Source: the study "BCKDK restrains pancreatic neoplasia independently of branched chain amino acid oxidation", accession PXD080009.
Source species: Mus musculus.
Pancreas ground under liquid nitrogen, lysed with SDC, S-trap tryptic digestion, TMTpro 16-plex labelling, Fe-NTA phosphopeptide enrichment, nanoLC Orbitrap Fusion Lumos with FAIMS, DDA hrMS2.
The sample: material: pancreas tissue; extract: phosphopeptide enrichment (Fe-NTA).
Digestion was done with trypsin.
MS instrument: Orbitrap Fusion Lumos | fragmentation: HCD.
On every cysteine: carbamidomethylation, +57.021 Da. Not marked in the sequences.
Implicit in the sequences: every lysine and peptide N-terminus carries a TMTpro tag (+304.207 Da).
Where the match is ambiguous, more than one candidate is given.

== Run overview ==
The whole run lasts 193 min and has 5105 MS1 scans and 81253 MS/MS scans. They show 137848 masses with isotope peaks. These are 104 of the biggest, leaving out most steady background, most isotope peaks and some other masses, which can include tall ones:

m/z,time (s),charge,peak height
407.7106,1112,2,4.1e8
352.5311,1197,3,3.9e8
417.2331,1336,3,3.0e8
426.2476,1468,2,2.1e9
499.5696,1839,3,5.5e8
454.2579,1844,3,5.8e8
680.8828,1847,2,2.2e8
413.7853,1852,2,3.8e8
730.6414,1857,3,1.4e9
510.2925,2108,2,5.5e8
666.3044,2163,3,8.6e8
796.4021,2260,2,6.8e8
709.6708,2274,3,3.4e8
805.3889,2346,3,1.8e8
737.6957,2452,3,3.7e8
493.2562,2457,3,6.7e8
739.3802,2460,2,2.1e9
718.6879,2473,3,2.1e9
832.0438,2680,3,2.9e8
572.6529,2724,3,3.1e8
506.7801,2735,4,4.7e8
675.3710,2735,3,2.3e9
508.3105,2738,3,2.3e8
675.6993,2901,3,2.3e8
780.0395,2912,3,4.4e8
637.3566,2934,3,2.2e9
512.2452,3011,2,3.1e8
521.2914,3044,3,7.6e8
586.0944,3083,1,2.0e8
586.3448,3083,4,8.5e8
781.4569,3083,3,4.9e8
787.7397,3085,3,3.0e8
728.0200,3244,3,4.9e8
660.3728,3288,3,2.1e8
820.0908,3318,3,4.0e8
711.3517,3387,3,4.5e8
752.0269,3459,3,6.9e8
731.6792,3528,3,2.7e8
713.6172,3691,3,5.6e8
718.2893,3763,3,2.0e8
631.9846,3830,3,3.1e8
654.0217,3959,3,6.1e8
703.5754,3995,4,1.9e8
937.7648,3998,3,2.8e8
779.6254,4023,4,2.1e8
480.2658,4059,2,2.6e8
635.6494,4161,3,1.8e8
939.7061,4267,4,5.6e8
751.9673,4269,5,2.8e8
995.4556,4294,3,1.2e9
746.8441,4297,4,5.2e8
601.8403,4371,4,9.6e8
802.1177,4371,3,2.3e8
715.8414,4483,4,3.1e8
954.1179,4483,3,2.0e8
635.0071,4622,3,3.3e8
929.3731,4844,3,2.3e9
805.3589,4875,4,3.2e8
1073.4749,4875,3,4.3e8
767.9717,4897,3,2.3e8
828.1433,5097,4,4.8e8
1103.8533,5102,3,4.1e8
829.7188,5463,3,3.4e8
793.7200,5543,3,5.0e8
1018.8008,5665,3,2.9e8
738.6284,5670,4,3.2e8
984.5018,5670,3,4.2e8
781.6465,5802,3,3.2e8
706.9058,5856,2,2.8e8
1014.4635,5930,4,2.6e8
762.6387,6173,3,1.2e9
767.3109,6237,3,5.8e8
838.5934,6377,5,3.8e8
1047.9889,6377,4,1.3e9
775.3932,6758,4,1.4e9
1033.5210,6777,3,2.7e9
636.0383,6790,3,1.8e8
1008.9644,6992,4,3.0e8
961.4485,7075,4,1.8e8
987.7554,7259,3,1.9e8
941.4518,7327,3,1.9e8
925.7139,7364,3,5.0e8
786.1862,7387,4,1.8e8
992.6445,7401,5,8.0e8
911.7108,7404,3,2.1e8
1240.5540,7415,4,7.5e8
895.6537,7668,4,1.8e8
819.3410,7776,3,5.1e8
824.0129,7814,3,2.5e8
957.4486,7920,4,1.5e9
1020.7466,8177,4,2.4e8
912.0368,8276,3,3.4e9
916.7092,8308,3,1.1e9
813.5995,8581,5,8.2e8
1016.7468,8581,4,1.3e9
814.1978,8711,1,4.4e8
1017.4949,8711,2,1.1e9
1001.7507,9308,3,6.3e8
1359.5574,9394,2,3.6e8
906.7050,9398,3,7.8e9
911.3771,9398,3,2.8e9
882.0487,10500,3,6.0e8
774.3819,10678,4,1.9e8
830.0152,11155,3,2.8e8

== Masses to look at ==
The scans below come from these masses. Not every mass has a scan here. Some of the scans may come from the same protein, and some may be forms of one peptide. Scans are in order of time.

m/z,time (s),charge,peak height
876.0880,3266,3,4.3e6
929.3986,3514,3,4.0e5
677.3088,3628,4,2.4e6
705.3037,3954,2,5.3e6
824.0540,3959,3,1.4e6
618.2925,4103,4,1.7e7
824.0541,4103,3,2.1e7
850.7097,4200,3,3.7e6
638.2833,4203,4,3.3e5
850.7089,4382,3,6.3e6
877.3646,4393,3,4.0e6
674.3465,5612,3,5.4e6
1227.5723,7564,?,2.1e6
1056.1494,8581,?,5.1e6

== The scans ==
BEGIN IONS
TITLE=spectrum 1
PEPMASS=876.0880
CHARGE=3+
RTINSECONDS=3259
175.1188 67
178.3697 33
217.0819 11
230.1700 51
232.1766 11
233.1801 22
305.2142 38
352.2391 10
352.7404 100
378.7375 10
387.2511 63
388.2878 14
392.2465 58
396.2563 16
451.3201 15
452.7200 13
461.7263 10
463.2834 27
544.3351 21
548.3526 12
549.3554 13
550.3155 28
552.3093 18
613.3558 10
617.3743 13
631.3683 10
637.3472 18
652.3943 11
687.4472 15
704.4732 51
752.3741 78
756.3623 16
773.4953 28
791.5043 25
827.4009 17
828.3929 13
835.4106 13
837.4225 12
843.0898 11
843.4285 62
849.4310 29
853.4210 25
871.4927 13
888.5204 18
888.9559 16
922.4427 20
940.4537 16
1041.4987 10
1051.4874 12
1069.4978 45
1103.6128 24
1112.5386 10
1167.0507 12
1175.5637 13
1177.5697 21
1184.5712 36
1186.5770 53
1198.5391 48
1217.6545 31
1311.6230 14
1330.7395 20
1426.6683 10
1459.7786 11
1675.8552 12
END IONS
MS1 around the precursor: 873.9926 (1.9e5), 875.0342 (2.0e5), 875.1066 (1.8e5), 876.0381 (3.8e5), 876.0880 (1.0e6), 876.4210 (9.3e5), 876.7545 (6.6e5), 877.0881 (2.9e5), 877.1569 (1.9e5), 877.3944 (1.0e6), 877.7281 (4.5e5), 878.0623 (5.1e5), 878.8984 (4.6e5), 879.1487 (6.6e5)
Leading candidate: SASSDTSEELNSQDS[Phospho]PKR (95%)
From: Na(+)/H(+) exchange regulatory cofactor NHE-RF1 (Nherf1, P70441)
Assignments:
| m/z | ion |
|---|---|
| 175.1188 | y1 +R |
| 704.4732 | y3 +PK |
| 352.7404 | y3(2+) |
| 392.2465 | b1 +S |
| 463.2834 | b2 +A |
| 550.3155 | b3 +S |
| 637.3472 | b4 +S |
| 752.3741 | b5 +D |
| 853.4210 | b6 +T |
| 940.4537 | b7 +S |
| 1069.4978 | b8 +E |
| 1198.5391 | b9 +E |
| 1311.6230 | b10 +L |
| 687.4472 | y3-NH3 |
| 773.4953 | y4-H3PO4 |
| 387.2511 | y4-H3PO4(2+) |
| 888.5204 | y5-H3PO4 |
| 1103.6128 | y7-H3PO4 |
| 1184.5712 | y7-NH3 |
| 552.3093 | y7-H3PO4(2+) |
| 1217.6545 | y8-H3PO4 |
| 1330.7395 | y9-H3PO4 |
| 1459.7786 | y10-H3PO4 |
| 1675.8552 | y12-H3PO4 |
| 888.9559 | y13-H3PO4(2+) |
| 835.4106 | b6-H2O |
| 922.4427 | b7-H2O |
| 1051.4874 | b8-H2O |
| 1041.4987 | a8 |
| 843.4285 | precursor-H3PO4(3+) |
| 217.0819 | internal DT |
| 305.2142 | cleaved tag |

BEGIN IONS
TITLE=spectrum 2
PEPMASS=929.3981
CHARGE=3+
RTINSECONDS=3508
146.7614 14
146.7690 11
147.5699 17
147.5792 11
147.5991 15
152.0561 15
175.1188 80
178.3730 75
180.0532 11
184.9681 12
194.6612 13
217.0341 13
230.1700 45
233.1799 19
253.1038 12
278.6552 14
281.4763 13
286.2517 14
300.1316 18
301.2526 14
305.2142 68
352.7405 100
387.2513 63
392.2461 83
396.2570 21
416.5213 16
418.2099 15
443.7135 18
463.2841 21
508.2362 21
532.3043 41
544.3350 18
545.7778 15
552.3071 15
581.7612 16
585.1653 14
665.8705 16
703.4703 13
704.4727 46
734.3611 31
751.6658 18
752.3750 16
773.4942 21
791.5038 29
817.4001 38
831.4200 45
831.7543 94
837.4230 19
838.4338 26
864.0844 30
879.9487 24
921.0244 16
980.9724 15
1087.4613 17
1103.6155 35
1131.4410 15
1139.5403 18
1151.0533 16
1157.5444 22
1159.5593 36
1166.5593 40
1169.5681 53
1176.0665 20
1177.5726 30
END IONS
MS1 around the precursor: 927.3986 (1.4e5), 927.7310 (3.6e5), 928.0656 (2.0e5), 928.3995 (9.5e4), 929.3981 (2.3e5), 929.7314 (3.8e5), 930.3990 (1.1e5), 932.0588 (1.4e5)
Leading candidate: SAS[Phospho]SDT[Phospho]SEELNSQDS[Phospho]PKR (30%); alternatively SASSDT[Phospho]S[Phospho]EELNSQDS[Phospho]PKR (30%); alternatively SAS[Phospho]SDTS[Phospho]EELNSQDS[Phospho]PKR (15%); alternatively SASS[Phospho]DT[Phospho]SEELNSQDS[Phospho]PKR (5%)
Positional isomers that this scan does not fully resolve.
From: Na(+)/H(+) exchange regulatory cofactor NHE-RF1 (Nherf1, P70441), if the peptide is right
Assignments (best match):
| m/z | ion |
|---|---|
| 175.1188 | y1 +R |
| 704.4727 | y3 +PK |
| 352.7405 | y3(2+) |
| 392.2461 | b1 +S |
| 463.2841 | b2 +A |
| 773.4942 | y4-H3PO4 |
| 387.2513 | y4-H3PO4(2+) |
| 1103.6155 | y7-H3PO4 |
| 552.3071 | y7-H3PO4(2+) |
| 665.8705 | y9-H3PO4(2+) |
| 838.4338 | y12-H3PO4(2+) |
| 532.3043 | b3-H3PO4 |
| 734.3611 | b5-H3PO4 |
| 305.2142 | cleaved tag |

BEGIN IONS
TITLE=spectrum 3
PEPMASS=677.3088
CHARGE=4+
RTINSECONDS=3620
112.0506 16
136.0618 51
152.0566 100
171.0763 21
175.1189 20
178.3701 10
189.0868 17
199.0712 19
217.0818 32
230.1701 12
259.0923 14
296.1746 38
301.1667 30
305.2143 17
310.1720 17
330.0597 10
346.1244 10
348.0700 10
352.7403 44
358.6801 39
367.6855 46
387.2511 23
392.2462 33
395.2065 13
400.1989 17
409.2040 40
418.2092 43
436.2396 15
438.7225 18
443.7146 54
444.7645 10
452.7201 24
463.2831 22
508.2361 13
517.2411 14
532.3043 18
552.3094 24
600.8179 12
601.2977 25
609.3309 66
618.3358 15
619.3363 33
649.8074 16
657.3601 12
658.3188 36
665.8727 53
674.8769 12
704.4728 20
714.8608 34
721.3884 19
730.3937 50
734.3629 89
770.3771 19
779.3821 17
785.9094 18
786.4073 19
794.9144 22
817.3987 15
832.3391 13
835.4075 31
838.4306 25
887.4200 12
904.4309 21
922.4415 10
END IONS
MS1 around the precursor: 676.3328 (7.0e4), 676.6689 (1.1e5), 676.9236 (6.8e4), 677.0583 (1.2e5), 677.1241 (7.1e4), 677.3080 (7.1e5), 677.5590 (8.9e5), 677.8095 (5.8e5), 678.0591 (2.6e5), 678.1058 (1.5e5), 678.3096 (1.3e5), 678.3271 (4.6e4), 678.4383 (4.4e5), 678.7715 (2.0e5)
Relative to scan 1, this peptide measures about 79.96 Da heavier. The peaks in common include scan 1's b1, b2, y1, y3 and y3(2+). Moved by the same mass: that scan's b5 to 832.3391.
Leading candidate: SAS[Phospho]SDTSEELNSQDS[Phospho]PKR (75%); alternatively SASS[Phospho]DTSEELNSQDS[Phospho]PKR (25%)
Positional isomers that this scan does not fully resolve.
From: Na(+)/H(+) exchange regulatory cofactor NHE-RF1 (Nherf1, P70441)
Assignments (best match):
| m/z | ion |
|---|---|
| 175.1189 | y1 +R |
| 704.4728 | y3 +PK |
| 352.7403 | y3(2+) |
| 436.2396 | y4(2+) +S[Phospho] |
| 601.2977 | y7(2+) +SQD |
| 658.3188 | y8(2+) +N |
| 714.8608 | y9(2+) +L |
| 779.3821 | y10(2+) +E |
| 887.4200 | y12(2+) +SE |
| 392.2462 | b1 +S |
| 463.2831 | b2 +A |
| 832.3391 | b5 +S[Phospho]SD |
| 387.2511 | y4-H3PO4(2+) |
| 444.7645 | y5-H3PO4(2+) |
| 552.3094 | y7-H3PO4(2+) |
| 609.3309 | y8-H3PO4(2+) |
| 649.8074 | y8-NH3(2+) |
| 665.8727 | y9-H3PO4(2+) |
| 730.3937 | y10-H3PO4(2+) |
| 770.3771 | y10-H2O(2+) |
| 794.9144 | y11-H3PO4(2+) |
| 838.4306 | y12-H3PO4(2+) |
| 532.3043 | b3-H3PO4 |
| 619.3363 | b4-H3PO4 |
| 734.3629 | b5-H3PO4 |
| 835.4075 | b6-H3PO4 |
| 922.4415 | b7-H3PO4 |
| 171.0763 | internal TS-H2O |
| 189.0868 | internal TS |
| 199.0712 | internal DT-H2O |
| 217.0818 | internal DT |
| 259.0923 | internal EE |
| 346.1244 | internal SEE |
| 305.2143 | cleaved tag |

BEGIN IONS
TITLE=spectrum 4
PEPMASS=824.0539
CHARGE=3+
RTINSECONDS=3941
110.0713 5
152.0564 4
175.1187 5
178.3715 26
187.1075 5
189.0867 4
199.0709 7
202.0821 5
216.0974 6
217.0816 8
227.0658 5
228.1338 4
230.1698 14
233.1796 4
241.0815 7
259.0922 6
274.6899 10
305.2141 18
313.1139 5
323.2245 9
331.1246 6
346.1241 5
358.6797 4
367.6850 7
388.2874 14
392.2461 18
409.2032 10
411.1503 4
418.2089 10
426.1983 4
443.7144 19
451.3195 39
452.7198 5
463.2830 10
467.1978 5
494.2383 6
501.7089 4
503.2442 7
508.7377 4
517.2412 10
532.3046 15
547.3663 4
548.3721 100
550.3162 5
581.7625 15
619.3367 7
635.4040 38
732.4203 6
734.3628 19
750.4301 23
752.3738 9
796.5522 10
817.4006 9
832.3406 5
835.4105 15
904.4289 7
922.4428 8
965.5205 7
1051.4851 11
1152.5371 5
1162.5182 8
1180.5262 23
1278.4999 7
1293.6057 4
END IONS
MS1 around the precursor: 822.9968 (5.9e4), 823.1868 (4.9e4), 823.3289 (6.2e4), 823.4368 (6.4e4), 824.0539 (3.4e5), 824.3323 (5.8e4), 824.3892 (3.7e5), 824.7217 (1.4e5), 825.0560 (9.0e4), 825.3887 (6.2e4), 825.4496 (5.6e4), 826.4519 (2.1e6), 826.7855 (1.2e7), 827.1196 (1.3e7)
Against scan 1, the neutral mass is about 156.10 Da lighter. Shared peaks include that scan's b1, b2 and b3. Shifted by that mass, divided by the ion's charge: that scan's y3 to 548.3721 (y2 here), y3(2+) to 274.6899 (y2(2+) here).
Leading candidate: SASS[Phospho]DTSEELNSQDSPK (80%); alternatively SAS[Phospho]SDTSEELNSQDSPK (15%)
Positional isomers that this scan does not fully resolve.
From: Na(+)/H(+) exchange regulatory cofactor NHE-RF1 (Nherf1, P70441)
Assignments (best match):
| m/z | ion |
|---|---|
| 451.3195 | y1 +K |
| 548.3721 | y2 +P |
| 274.6899 | y2(2+) |
| 635.4040 | y3 +S |
| 750.4301 | y4 +D |
| 965.5205 | y6 +SQ |
| 392.2461 | b1 +S |
| 463.2830 | b2 +A |
| 550.3162 | b3 +S |
| 832.3406 | b5 +S[Phospho]D |
| 1278.4999 | b9 |
| 732.4203 | y4-H2O |
| 532.3046 | b3-H2O |
| 619.3367 | b4-H3PO4 |
| 734.3628 | b5-H3PO4 |
| 835.4105 | b6-H3PO4 |
| 922.4428 | b7-H3PO4 |
| 1051.4851 | b8-H3PO4 |
| 1180.5262 | b9-H3PO4 |
| 1293.6057 | b10-H3PO4 |
| 189.0867 | internal TS |
| 199.0709 | internal DT-H2O |
| 202.0821 | internal NS |
| 216.0974 | internal SQ |
| 217.0816 | internal DT |
| 228.1338 | internal LN |
| 241.0815 | internal EE-H2O |
| 259.0922 | internal EE |
| 313.1139 | internal SQD-H2O |
| 331.1246 | internal SQD |
| 346.1241 | internal SEE |
| 305.2141 | cleaved tag |

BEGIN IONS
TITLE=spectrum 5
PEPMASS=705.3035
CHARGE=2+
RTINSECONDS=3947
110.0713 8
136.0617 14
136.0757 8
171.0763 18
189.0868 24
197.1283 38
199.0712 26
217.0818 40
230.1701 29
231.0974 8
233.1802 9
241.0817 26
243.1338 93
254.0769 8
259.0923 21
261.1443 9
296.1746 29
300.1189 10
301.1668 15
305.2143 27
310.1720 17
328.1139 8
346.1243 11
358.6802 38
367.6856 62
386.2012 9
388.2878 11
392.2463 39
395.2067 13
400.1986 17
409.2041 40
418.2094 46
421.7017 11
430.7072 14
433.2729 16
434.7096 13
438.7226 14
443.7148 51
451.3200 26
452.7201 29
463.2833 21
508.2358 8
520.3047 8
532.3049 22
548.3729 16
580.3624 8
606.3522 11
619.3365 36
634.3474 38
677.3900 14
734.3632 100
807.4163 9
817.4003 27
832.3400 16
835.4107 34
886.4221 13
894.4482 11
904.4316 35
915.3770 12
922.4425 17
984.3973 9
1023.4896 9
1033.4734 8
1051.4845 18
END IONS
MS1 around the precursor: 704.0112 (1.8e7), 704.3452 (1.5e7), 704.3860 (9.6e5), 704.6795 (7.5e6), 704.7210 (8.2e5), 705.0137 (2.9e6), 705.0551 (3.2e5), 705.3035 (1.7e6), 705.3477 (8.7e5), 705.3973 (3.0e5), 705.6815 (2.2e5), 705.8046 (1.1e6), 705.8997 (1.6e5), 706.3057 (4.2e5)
Leading candidate: SAS[Phospho]SDTSEEL (80%); alternatively SASS[Phospho]DTSEEL (20%)
Positional isomers that this scan does not fully resolve.
From: Na(+)/H(+) exchange regulatory cofactor NHE-RF1 (Nherf1, P70441)
Assignments (best match):
| m/z | ion |
|---|---|
| 261.1443 | y2 +EL |
| 392.2463 | b1 +S |
| 463.2833 | b2 +A |
| 832.3400 | b5 +S[Phospho]SD |
| 243.1338 | y2-H2O |
| 532.3049 | b3-H3PO4 |
| 619.3365 | b4-H3PO4 |
| 734.3632 | b5-H3PO4 |
| 835.4107 | b6-H3PO4 |
| 915.3770 | b6-H2O |
| 922.4425 | b7-H3PO4 |
| 1051.4845 | b8-H3PO4 |
| 328.1139 | internal SEE-H2O |
| 346.1243 | internal SEE |
| 305.2143 | cleaved tag |

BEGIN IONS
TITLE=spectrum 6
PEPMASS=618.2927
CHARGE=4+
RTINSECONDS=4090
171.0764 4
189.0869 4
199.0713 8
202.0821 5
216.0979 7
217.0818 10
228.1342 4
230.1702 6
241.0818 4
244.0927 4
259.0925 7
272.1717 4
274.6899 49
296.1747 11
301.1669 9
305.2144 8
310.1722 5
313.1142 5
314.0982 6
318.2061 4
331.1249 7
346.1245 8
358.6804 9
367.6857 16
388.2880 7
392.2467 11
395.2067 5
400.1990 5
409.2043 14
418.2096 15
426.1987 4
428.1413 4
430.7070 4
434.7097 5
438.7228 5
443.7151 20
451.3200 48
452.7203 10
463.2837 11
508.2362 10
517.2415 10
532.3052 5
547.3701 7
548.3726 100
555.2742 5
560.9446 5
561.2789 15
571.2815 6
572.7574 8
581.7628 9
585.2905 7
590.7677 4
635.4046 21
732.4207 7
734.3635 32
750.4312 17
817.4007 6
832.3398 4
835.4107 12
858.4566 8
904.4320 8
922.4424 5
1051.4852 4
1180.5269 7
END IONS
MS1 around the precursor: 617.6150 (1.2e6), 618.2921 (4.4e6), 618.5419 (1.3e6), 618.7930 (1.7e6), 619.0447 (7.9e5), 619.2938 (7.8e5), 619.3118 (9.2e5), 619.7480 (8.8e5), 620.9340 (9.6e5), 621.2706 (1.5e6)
Relative to scan 1, the neutral mass is about 156.10 Da lighter. Shared peaks include that scan's b1 and b2. Shifted by that mass, divided by the ion's charge: that scan's y3 to 548.3726 (y2 here), y3(2+) to 274.6899 (y2(2+) here).
Leading candidate: SAS[Phospho]SDTSEELNSQDSPK (80%); alternatively SASS[Phospho]DTSEELNSQDSPK (20%)
Positional isomers that this scan does not fully resolve.
From: Na(+)/H(+) exchange regulatory cofactor NHE-RF1 (Nherf1, P70441)
Assignments (best match):
| m/z | ion |
|---|---|
| 451.3200 | y1 +K |
| 548.3726 | y2 +P |
| 274.6899 | y2(2+) |
| 635.4046 | y3 +S |
| 318.2061 | y3(2+) |
| 750.4312 | y4 +D |
| 392.2467 | b1 +S |
| 463.2837 | b2 +A |
| 832.3398 | b5 +S[Phospho]SD |
| 732.4207 | y4-H2O |
| 532.3052 | b3-H3PO4 |
| 734.3635 | b5-H3PO4 |
| 835.4107 | b6-H3PO4 |
| 922.4424 | b7-H3PO4 |
| 1051.4852 | b8-H3PO4 |
| 1180.5269 | b9-H3PO4 |
| 171.0764 | internal TS-H2O |
| 189.0869 | internal TS |
| 199.0713 | internal DT-H2O |
| 202.0821 | internal NS |
| 216.0979 | internal SQ |
| 217.0818 | internal DT |
| 228.1342 | internal LN |
| 241.0818 | internal EE-H2O |
| 244.0927 | internal QD |
| 259.0925 | internal EE |
| 313.1142 | internal SQD-H2O |
| 331.1249 | internal SQD |
| 346.1245 | internal SEE |
| 305.2144 | cleaved tag |

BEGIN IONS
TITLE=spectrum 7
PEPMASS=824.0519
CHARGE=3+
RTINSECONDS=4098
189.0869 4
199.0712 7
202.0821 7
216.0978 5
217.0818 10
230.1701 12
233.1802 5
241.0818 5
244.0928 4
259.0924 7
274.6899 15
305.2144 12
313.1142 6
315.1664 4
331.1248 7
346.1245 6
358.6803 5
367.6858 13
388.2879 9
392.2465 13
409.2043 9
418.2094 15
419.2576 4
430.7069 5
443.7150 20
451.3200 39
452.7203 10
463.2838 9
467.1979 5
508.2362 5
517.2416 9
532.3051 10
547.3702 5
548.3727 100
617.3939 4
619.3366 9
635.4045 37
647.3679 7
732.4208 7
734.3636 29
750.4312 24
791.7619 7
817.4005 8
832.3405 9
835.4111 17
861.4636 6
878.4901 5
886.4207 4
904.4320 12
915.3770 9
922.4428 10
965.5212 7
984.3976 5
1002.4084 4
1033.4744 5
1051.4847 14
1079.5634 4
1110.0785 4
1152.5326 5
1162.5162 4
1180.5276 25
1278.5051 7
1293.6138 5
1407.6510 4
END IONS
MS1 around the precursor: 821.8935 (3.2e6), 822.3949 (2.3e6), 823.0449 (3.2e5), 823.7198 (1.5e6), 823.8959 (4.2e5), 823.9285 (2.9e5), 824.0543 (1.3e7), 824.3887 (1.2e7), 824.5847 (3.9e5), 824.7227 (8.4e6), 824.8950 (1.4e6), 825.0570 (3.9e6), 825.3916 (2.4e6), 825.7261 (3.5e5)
Relative to scan 1, the neutral mass is about 156.11 Da lighter. The peaks in common include that scan's b1 and b2. Moved by the same mass, divided by the ion's charge: scan 1's y3 to 548.3727 (y2 here), y3(2+) to 274.6899 (y2(2+) here).
Leading candidate: SAS[Phospho]SDTSEELNSQDSPK (70%); alternatively SASS[Phospho]DTSEELNSQDSPK (25%)
Positional isomers that this scan does not fully resolve.
From: Na(+)/H(+) exchange regulatory cofactor NHE-RF1 (Nherf1, P70441)
Assignments (best match):
| m/z | ion |
|---|---|
| 451.3200 | y1 +K |
| 548.3727 | y2 +P |
| 274.6899 | y2(2+) |
| 635.4045 | y3 +S |
| 750.4312 | y4 +D |
| 878.4901 | y5 +Q |
| 965.5212 | y6 +S |
| 1079.5634 | y7 +N |
| 392.2465 | b1 +S |
| 463.2838 | b2 +A |
| 832.3405 | b5 +S[Phospho]SD |
| 1278.5051 | b9 |
| 617.3939 | y3-H2O |
| 732.4208 | y4-H2O |
| 861.4636 | y5-NH3 |
| 532.3051 | b3-H3PO4 |
| 619.3366 | b4-H3PO4 |
| 734.3636 | b5-H3PO4 |
| 835.4111 | b6-H3PO4 |
| 915.3770 | b6-H2O |
| 922.4428 | b7-H3PO4 |
| 1002.4084 | b7-H2O |
| 1051.4847 | b8-H3PO4 |
| 1180.5276 | b9-H3PO4 |
| 1293.6138 | b10-H3PO4 |
| 1407.6510 | b11-H3PO4 |
| 189.0869 | internal TS |
| 199.0712 | internal DT-H2O |
| 202.0821 | internal NS |
| 216.0978 | internal SQ |
| 217.0818 | internal DT |
| 241.0818 | internal EE-H2O |
| 244.0928 | internal QD |
| 259.0924 | internal EE |
| 313.1142 | internal SQD-H2O |
| 315.1664 | internal LNS |
| 331.1248 | internal SQD |
| 346.1245 | internal SEE |
| 305.2144 | cleaved tag |

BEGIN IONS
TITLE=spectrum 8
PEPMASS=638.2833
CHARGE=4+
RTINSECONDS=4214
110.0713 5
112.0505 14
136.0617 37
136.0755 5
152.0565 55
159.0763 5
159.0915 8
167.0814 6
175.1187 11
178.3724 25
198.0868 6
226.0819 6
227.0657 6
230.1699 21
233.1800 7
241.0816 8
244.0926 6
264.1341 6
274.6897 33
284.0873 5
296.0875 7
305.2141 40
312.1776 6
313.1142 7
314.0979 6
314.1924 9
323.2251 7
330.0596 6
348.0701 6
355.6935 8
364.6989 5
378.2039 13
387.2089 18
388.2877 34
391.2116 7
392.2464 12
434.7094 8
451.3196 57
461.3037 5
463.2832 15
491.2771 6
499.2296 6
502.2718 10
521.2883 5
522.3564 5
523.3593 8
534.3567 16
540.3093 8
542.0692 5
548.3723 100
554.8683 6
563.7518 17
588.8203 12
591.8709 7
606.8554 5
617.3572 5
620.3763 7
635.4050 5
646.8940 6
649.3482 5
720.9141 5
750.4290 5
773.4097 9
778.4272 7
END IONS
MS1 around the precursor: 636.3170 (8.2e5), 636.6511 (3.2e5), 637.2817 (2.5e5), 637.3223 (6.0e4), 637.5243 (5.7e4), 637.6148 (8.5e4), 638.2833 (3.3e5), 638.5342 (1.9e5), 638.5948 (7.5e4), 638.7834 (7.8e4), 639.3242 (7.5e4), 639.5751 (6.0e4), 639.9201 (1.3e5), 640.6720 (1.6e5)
Leading candidate: SAS[Phospho]S[Phospho]DTSEELNSQDSPK (20%); alternatively SASS[Phospho]DTS[Phospho]EELNSQDSPK (15%); alternatively SAS[Phospho]SDTS[Phospho]EELNSQDSPK (10%); alternatively SASSDT[Phospho]S[Phospho]EELNSQDSPK (10%)
Positional isomers that this scan does not fully resolve.
From: Na(+)/H(+) exchange regulatory cofactor NHE-RF1 (Nherf1, P70441), if the peptide is right
Assignments (best match):
| m/z | ion |
|---|---|
| 451.3196 | y1 +K |
| 548.3723 | y2 +P |
| 274.6897 | y2(2+) |
| 635.4050 | y3 +S |
| 750.4290 | y4 +D |
| 392.2464 | b1 +S |
| 463.2832 | b2 +A |
| 305.2141 | cleaved tag |

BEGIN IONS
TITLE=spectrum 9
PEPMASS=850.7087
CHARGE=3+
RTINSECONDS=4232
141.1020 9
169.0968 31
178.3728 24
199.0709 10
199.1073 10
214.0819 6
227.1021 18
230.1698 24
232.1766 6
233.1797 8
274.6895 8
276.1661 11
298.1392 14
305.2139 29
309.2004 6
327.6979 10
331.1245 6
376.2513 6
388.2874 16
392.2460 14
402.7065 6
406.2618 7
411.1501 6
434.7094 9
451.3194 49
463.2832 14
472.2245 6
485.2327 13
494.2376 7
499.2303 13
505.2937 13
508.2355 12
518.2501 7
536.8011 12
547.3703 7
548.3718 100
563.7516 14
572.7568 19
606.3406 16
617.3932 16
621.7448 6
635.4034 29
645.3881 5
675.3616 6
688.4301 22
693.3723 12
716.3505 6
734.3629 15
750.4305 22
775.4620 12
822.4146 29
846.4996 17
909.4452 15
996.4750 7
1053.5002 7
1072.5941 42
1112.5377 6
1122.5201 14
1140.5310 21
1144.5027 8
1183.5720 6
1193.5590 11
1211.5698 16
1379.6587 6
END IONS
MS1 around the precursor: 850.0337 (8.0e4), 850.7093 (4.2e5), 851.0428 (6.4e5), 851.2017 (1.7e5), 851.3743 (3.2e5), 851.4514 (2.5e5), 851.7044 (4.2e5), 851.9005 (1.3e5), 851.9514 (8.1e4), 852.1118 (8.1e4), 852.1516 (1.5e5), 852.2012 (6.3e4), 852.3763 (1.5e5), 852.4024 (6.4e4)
Leading candidate: SASS[Phospho]DTS[Phospho]EELNSQDSPK (30%); alternatively SASS[Phospho]DT[Phospho]SEELNSQDSPK (15%); alternatively SAS[Phospho]SDTS[Phospho]EELNSQDSPK (10%); alternatively SASS[Phospho]DTSEELNS[Phospho]QDSPK (10%)
Positional isomers that this scan does not fully resolve.
From: Na(+)/H(+) exchange regulatory cofactor NHE-RF1 (Nherf1, P70441), if the peptide is right
Assignments (best match):
| m/z | ion |
|---|---|
| 451.3194 | y1 +K |
| 548.3718 | y2 +P |
| 274.6895 | y2(2+) |
| 635.4034 | y3 +S |
| 750.4305 | y4 +D |
| 392.2460 | b1 +S |
| 463.2832 | b2 +A |
| 617.3932 | y3-H2O |
| 309.2004 | y3-H2O(2+) |
| 734.3629 | b5-H3PO4 |
| 331.1245 | internal SQD |
| 305.2139 | cleaved tag |

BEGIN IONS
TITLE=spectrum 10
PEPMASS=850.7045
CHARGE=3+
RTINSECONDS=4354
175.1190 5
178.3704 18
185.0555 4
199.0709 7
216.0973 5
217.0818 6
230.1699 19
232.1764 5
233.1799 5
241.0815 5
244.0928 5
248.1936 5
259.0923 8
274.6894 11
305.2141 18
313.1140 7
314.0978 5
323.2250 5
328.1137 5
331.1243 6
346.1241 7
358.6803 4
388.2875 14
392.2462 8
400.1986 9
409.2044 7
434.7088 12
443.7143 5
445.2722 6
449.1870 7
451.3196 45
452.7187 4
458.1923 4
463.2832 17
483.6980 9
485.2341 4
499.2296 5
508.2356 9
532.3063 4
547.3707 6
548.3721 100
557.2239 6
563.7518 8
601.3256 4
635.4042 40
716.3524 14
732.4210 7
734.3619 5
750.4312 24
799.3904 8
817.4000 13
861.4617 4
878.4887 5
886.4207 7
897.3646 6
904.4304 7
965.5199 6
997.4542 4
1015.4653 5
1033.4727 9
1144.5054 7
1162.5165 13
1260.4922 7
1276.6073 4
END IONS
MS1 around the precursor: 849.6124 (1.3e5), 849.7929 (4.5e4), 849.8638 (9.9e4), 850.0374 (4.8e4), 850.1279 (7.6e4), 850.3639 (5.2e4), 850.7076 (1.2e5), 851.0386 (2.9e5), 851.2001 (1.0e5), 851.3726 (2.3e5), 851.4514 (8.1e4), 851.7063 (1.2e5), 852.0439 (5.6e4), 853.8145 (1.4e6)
Leading candidate: SAS[Phospho]SDT[Phospho]SEELNSQDSPK (40%); alternatively SASS[Phospho]DT[Phospho]SEELNSQDSPK (25%); alternatively SAS[Phospho]SDTS[Phospho]EELNSQDSPK (10%); alternatively SAS[Phospho]S[Phospho]DTSEELNSQDSPK (10%)
Positional isomers that this scan does not fully resolve.
From: Na(+)/H(+) exchange regulatory cofactor NHE-RF1 (Nherf1, P70441), if the peptide is right
Assignments (best match):
| m/z | ion |
|---|---|
| 451.3196 | y1 +K |
| 548.3721 | y2 +P |
| 274.6894 | y2(2+) |
| 635.4042 | y3 +S |
| 750.4312 | y4 +D |
| 878.4887 | y5 +Q |
| 965.5199 | y6 +S |
| 392.2462 | b1 +S |
| 463.2832 | b2 +A |
| 732.4210 | y4-H2O |
| 861.4617 | y5-NH3 |
| 445.2722 | b2-H2O |
| 532.3063 | b3-H3PO4 |
| 734.3619 | b5-H3PO4 |
| 1260.4922 | b9-H3PO4 |
| 199.0709 | internal SE-H2O |
| 216.0973 | internal SQ |
| 217.0818 | internal SE |
| 241.0815 | internal EE-H2O |
| 244.0928 | internal QD |
| 259.0923 | internal EE |
| 313.1140 | internal SQD-H2O |
| 328.1137 | internal SEE-H2O |
| 331.1243 | internal SQD |
| 346.1241 | internal SEE |
| 305.2141 | cleaved tag |

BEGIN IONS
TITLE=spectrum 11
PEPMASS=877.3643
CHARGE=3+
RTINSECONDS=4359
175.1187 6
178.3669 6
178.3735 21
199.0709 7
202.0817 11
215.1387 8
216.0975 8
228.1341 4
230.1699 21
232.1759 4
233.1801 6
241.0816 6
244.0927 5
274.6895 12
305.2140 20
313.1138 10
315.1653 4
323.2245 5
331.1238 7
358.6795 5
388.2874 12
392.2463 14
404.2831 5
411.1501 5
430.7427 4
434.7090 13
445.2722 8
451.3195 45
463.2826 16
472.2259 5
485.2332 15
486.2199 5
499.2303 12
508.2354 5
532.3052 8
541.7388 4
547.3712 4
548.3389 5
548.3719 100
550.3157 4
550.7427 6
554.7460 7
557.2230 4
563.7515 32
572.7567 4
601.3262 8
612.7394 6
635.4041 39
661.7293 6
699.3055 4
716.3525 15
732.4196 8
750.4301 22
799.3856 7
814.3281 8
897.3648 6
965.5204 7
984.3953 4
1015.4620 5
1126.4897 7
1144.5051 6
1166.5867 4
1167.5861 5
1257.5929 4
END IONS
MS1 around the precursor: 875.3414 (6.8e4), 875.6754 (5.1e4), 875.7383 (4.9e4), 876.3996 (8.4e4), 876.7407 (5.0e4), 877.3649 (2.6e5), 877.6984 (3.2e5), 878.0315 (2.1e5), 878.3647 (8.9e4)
Leading candidate: SAS[Phospho]S[Phospho]DTS[Phospho]EELNSQDSPK (40%); alternatively SAS[Phospho]S[Phospho]DT[Phospho]SEELNSQDSPK (30%); alternatively SASS[Phospho]DT[Phospho]S[Phospho]EELNSQDSPK (20%)
Positional isomers that this scan does not fully resolve.
From: Na(+)/H(+) exchange regulatory cofactor NHE-RF1 (Nherf1, P70441)
Assignments (best match):
| m/z | ion |
|---|---|
| 451.3195 | y1 +K |
| 548.3719 | y2 +P |
| 274.6895 | y2(2+) |
| 635.4041 | y3 +S |
| 750.4301 | y4 +D |
| 965.5204 | y6 +SQ |
| 392.2463 | b1 +S |
| 463.2826 | b2 +A |
| 732.4196 | y4-H2O |
| 430.7427 | y5-H2O(2+) |
| 445.2722 | b2-H2O |
| 532.3052 | b3-H3PO4 |
| 699.3055 | b4-H3PO4 |
| 814.3281 | b5-H3PO4 |
| 202.0817 | internal NS |
| 216.0975 | internal SQ |
| 228.1341 | internal LN |
| 244.0927 | internal QD |
| 313.1138 | internal SQD-H2O |
| 315.1653 | internal LNS |
| 331.1238 | internal SQD |
| 486.2199 | internal EELN |
| 305.2140 | cleaved tag |

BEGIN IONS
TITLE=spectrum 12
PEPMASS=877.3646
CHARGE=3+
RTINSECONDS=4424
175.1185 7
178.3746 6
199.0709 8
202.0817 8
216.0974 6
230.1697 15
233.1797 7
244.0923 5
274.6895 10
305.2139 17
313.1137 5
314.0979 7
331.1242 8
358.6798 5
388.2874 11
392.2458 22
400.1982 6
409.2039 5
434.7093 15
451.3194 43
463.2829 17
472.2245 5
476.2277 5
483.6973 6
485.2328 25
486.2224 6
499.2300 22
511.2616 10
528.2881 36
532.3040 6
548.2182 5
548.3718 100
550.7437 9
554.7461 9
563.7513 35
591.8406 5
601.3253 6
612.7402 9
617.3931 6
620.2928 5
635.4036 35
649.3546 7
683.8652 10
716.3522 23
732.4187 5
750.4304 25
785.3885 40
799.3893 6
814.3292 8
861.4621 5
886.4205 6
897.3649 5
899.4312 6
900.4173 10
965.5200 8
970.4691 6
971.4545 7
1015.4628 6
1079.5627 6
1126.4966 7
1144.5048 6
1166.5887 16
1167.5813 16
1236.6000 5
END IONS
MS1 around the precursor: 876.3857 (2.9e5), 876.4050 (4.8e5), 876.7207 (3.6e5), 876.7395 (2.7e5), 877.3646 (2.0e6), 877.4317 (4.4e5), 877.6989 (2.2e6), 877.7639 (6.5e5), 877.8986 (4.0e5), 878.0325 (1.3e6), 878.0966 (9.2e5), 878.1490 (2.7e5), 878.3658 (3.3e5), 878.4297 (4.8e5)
Leading candidate: SAS[Phospho]S[Phospho]DTS[Phospho]EELNSQDSPK (50%); alternatively SAS[Phospho]S[Phospho]DT[Phospho]SEELNSQDSPK (35%); alternatively SAS[Phospho]SDT[Phospho]S[Phospho]EELNSQDSPK (10%)
Positional isomers that this scan does not fully resolve.
From: Na(+)/H(+) exchange regulatory cofactor NHE-RF1 (Nherf1, P70441)
Assignments (best match):
| m/z | ion |
|---|---|
| 451.3194 | y1 +K |
| 548.3718 | y2 +P |
| 274.6895 | y2(2+) |
| 635.4036 | y3 +S |
| 750.4304 | y4 +D |
| 965.5200 | y6 +SQ |
| 1079.5627 | y7 +N |
| 392.2458 | b1 +S |
| 463.2829 | b2 +A |
| 617.3931 | y3-H2O |
| 732.4187 | y4-H2O |
| 861.4621 | y5-NH3 |
| 532.3040 | b3-H3PO4 |
| 814.3292 | b5-H3PO4 |
| 313.1137 | internal SQD-H2O |
| 331.1242 | internal SQD |
| 486.2224 | internal EELN |
| 305.2139 | cleaved tag |

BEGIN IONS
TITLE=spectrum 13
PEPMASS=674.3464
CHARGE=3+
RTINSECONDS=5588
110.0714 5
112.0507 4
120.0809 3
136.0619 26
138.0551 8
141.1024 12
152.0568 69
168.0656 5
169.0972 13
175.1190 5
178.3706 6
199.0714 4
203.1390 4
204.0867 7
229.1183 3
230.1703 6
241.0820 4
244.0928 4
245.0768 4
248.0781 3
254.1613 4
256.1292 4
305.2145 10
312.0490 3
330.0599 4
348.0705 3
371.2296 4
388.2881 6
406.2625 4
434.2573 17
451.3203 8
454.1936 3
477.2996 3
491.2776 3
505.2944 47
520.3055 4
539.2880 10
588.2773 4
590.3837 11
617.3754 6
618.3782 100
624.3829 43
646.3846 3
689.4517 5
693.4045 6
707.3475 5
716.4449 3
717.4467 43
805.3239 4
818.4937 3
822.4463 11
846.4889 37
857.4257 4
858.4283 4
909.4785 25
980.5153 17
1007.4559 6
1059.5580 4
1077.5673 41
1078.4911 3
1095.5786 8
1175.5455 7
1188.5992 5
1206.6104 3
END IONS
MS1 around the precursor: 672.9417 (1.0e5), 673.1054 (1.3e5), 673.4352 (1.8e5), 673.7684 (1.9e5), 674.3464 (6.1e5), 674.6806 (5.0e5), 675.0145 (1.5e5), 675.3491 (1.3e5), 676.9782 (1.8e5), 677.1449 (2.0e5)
Leading candidate: EALVEPASES[Phospho]PRPALA (98%)
From: Na(+)/H(+) exchange regulatory cofactor NHE-RF1 (Nherf1, P70441)
Assignments:
| m/z | ion |
|---|---|
| 203.1390 | y2 +LA |
| 371.2296 | y4 +PA |
| 624.3829 | y6 +PR |
| 1007.4559 | y9 +SES[Phospho] |
| 1078.4911 | y10 +A |
| 1175.5455 | y11 +P |
| 588.2773 | y11(2+) |
| 434.2573 | b1 +E |
| 505.2944 | b2 +A |
| 618.3782 | b3 +L |
| 717.4467 | b4 +V |
| 846.4889 | b5 +E |
| 693.4045 | y7-H3PO4 |
| 822.4463 | y8-H3PO4 |
| 909.4785 | y9-H3PO4 |
| 980.5153 | y10-H3PO4 |
| 1077.5673 | y11-H3PO4 |
| 539.2880 | y11-H3PO4(2+) |
| 1206.6104 | y12-H3PO4 |
| 406.2625 | a1 |
| 477.2996 | a2 |
| 590.3837 | a3 |
| 689.4517 | a4 |
| 818.4937 | a5 |
| 141.1024 | internal PA-CO |
| 169.0972 | internal PA |
| 229.1183 | internal VE |
| 254.1613 | internal PR |
| 256.1292 | internal PAS |
| 305.2145 | cleaved tag |

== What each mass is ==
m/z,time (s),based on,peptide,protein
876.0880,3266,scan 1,SASSDTSEELNSQDS[Phospho]PKR,Nherf1
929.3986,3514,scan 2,SAS[Phospho]SDT[Phospho]SEELNSQDS[Phospho]PKR (only a guess),"Nherf1, if the peptide is right"
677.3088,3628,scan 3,SAS[Phospho]SDTSEELNSQDS[Phospho]PKR (site uncertain),Nherf1
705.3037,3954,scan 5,SAS[Phospho]SDTSEEL (site uncertain),Nherf1
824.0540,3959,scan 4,SASS[Phospho]DTSEELNSQDSPK (site uncertain),Nherf1
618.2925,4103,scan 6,SAS[Phospho]SDTSEELNSQDSPK (site uncertain),Nherf1
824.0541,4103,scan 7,SAS[Phospho]SDTSEELNSQDSPK (site uncertain),Nherf1
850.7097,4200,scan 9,SASS[Phospho]DTS[Phospho]EELNSQDSPK (only a guess),"Nherf1, if the peptide is right"
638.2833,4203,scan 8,SAS[Phospho]S[Phospho]DTSEELNSQDSPK (only a guess),"Nherf1, if the peptide is right"
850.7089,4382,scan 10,SAS[Phospho]SDT[Phospho]SEELNSQDSPK (only a guess),"Nherf1, if the peptide is right"
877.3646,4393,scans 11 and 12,SAS[Phospho]S[Phospho]DTS[Phospho]EELNSQDSPK (site uncertain),Nherf1
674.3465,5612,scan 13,EALVEPASES[Phospho]PRPALA,Nherf1
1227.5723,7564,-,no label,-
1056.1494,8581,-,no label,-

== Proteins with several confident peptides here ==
- Scans 1, 3, 4, 5, 6, 7, 11, 12 and 13: 4 peptides of Na(+)/H(+) exchange regulatory cofactor NHE-RF1 (Nherf1, P70441). These scans cover residues 266-281 and 283-300 of its 355 residues. Scans 2, 8, 9 and 10 may belong here too.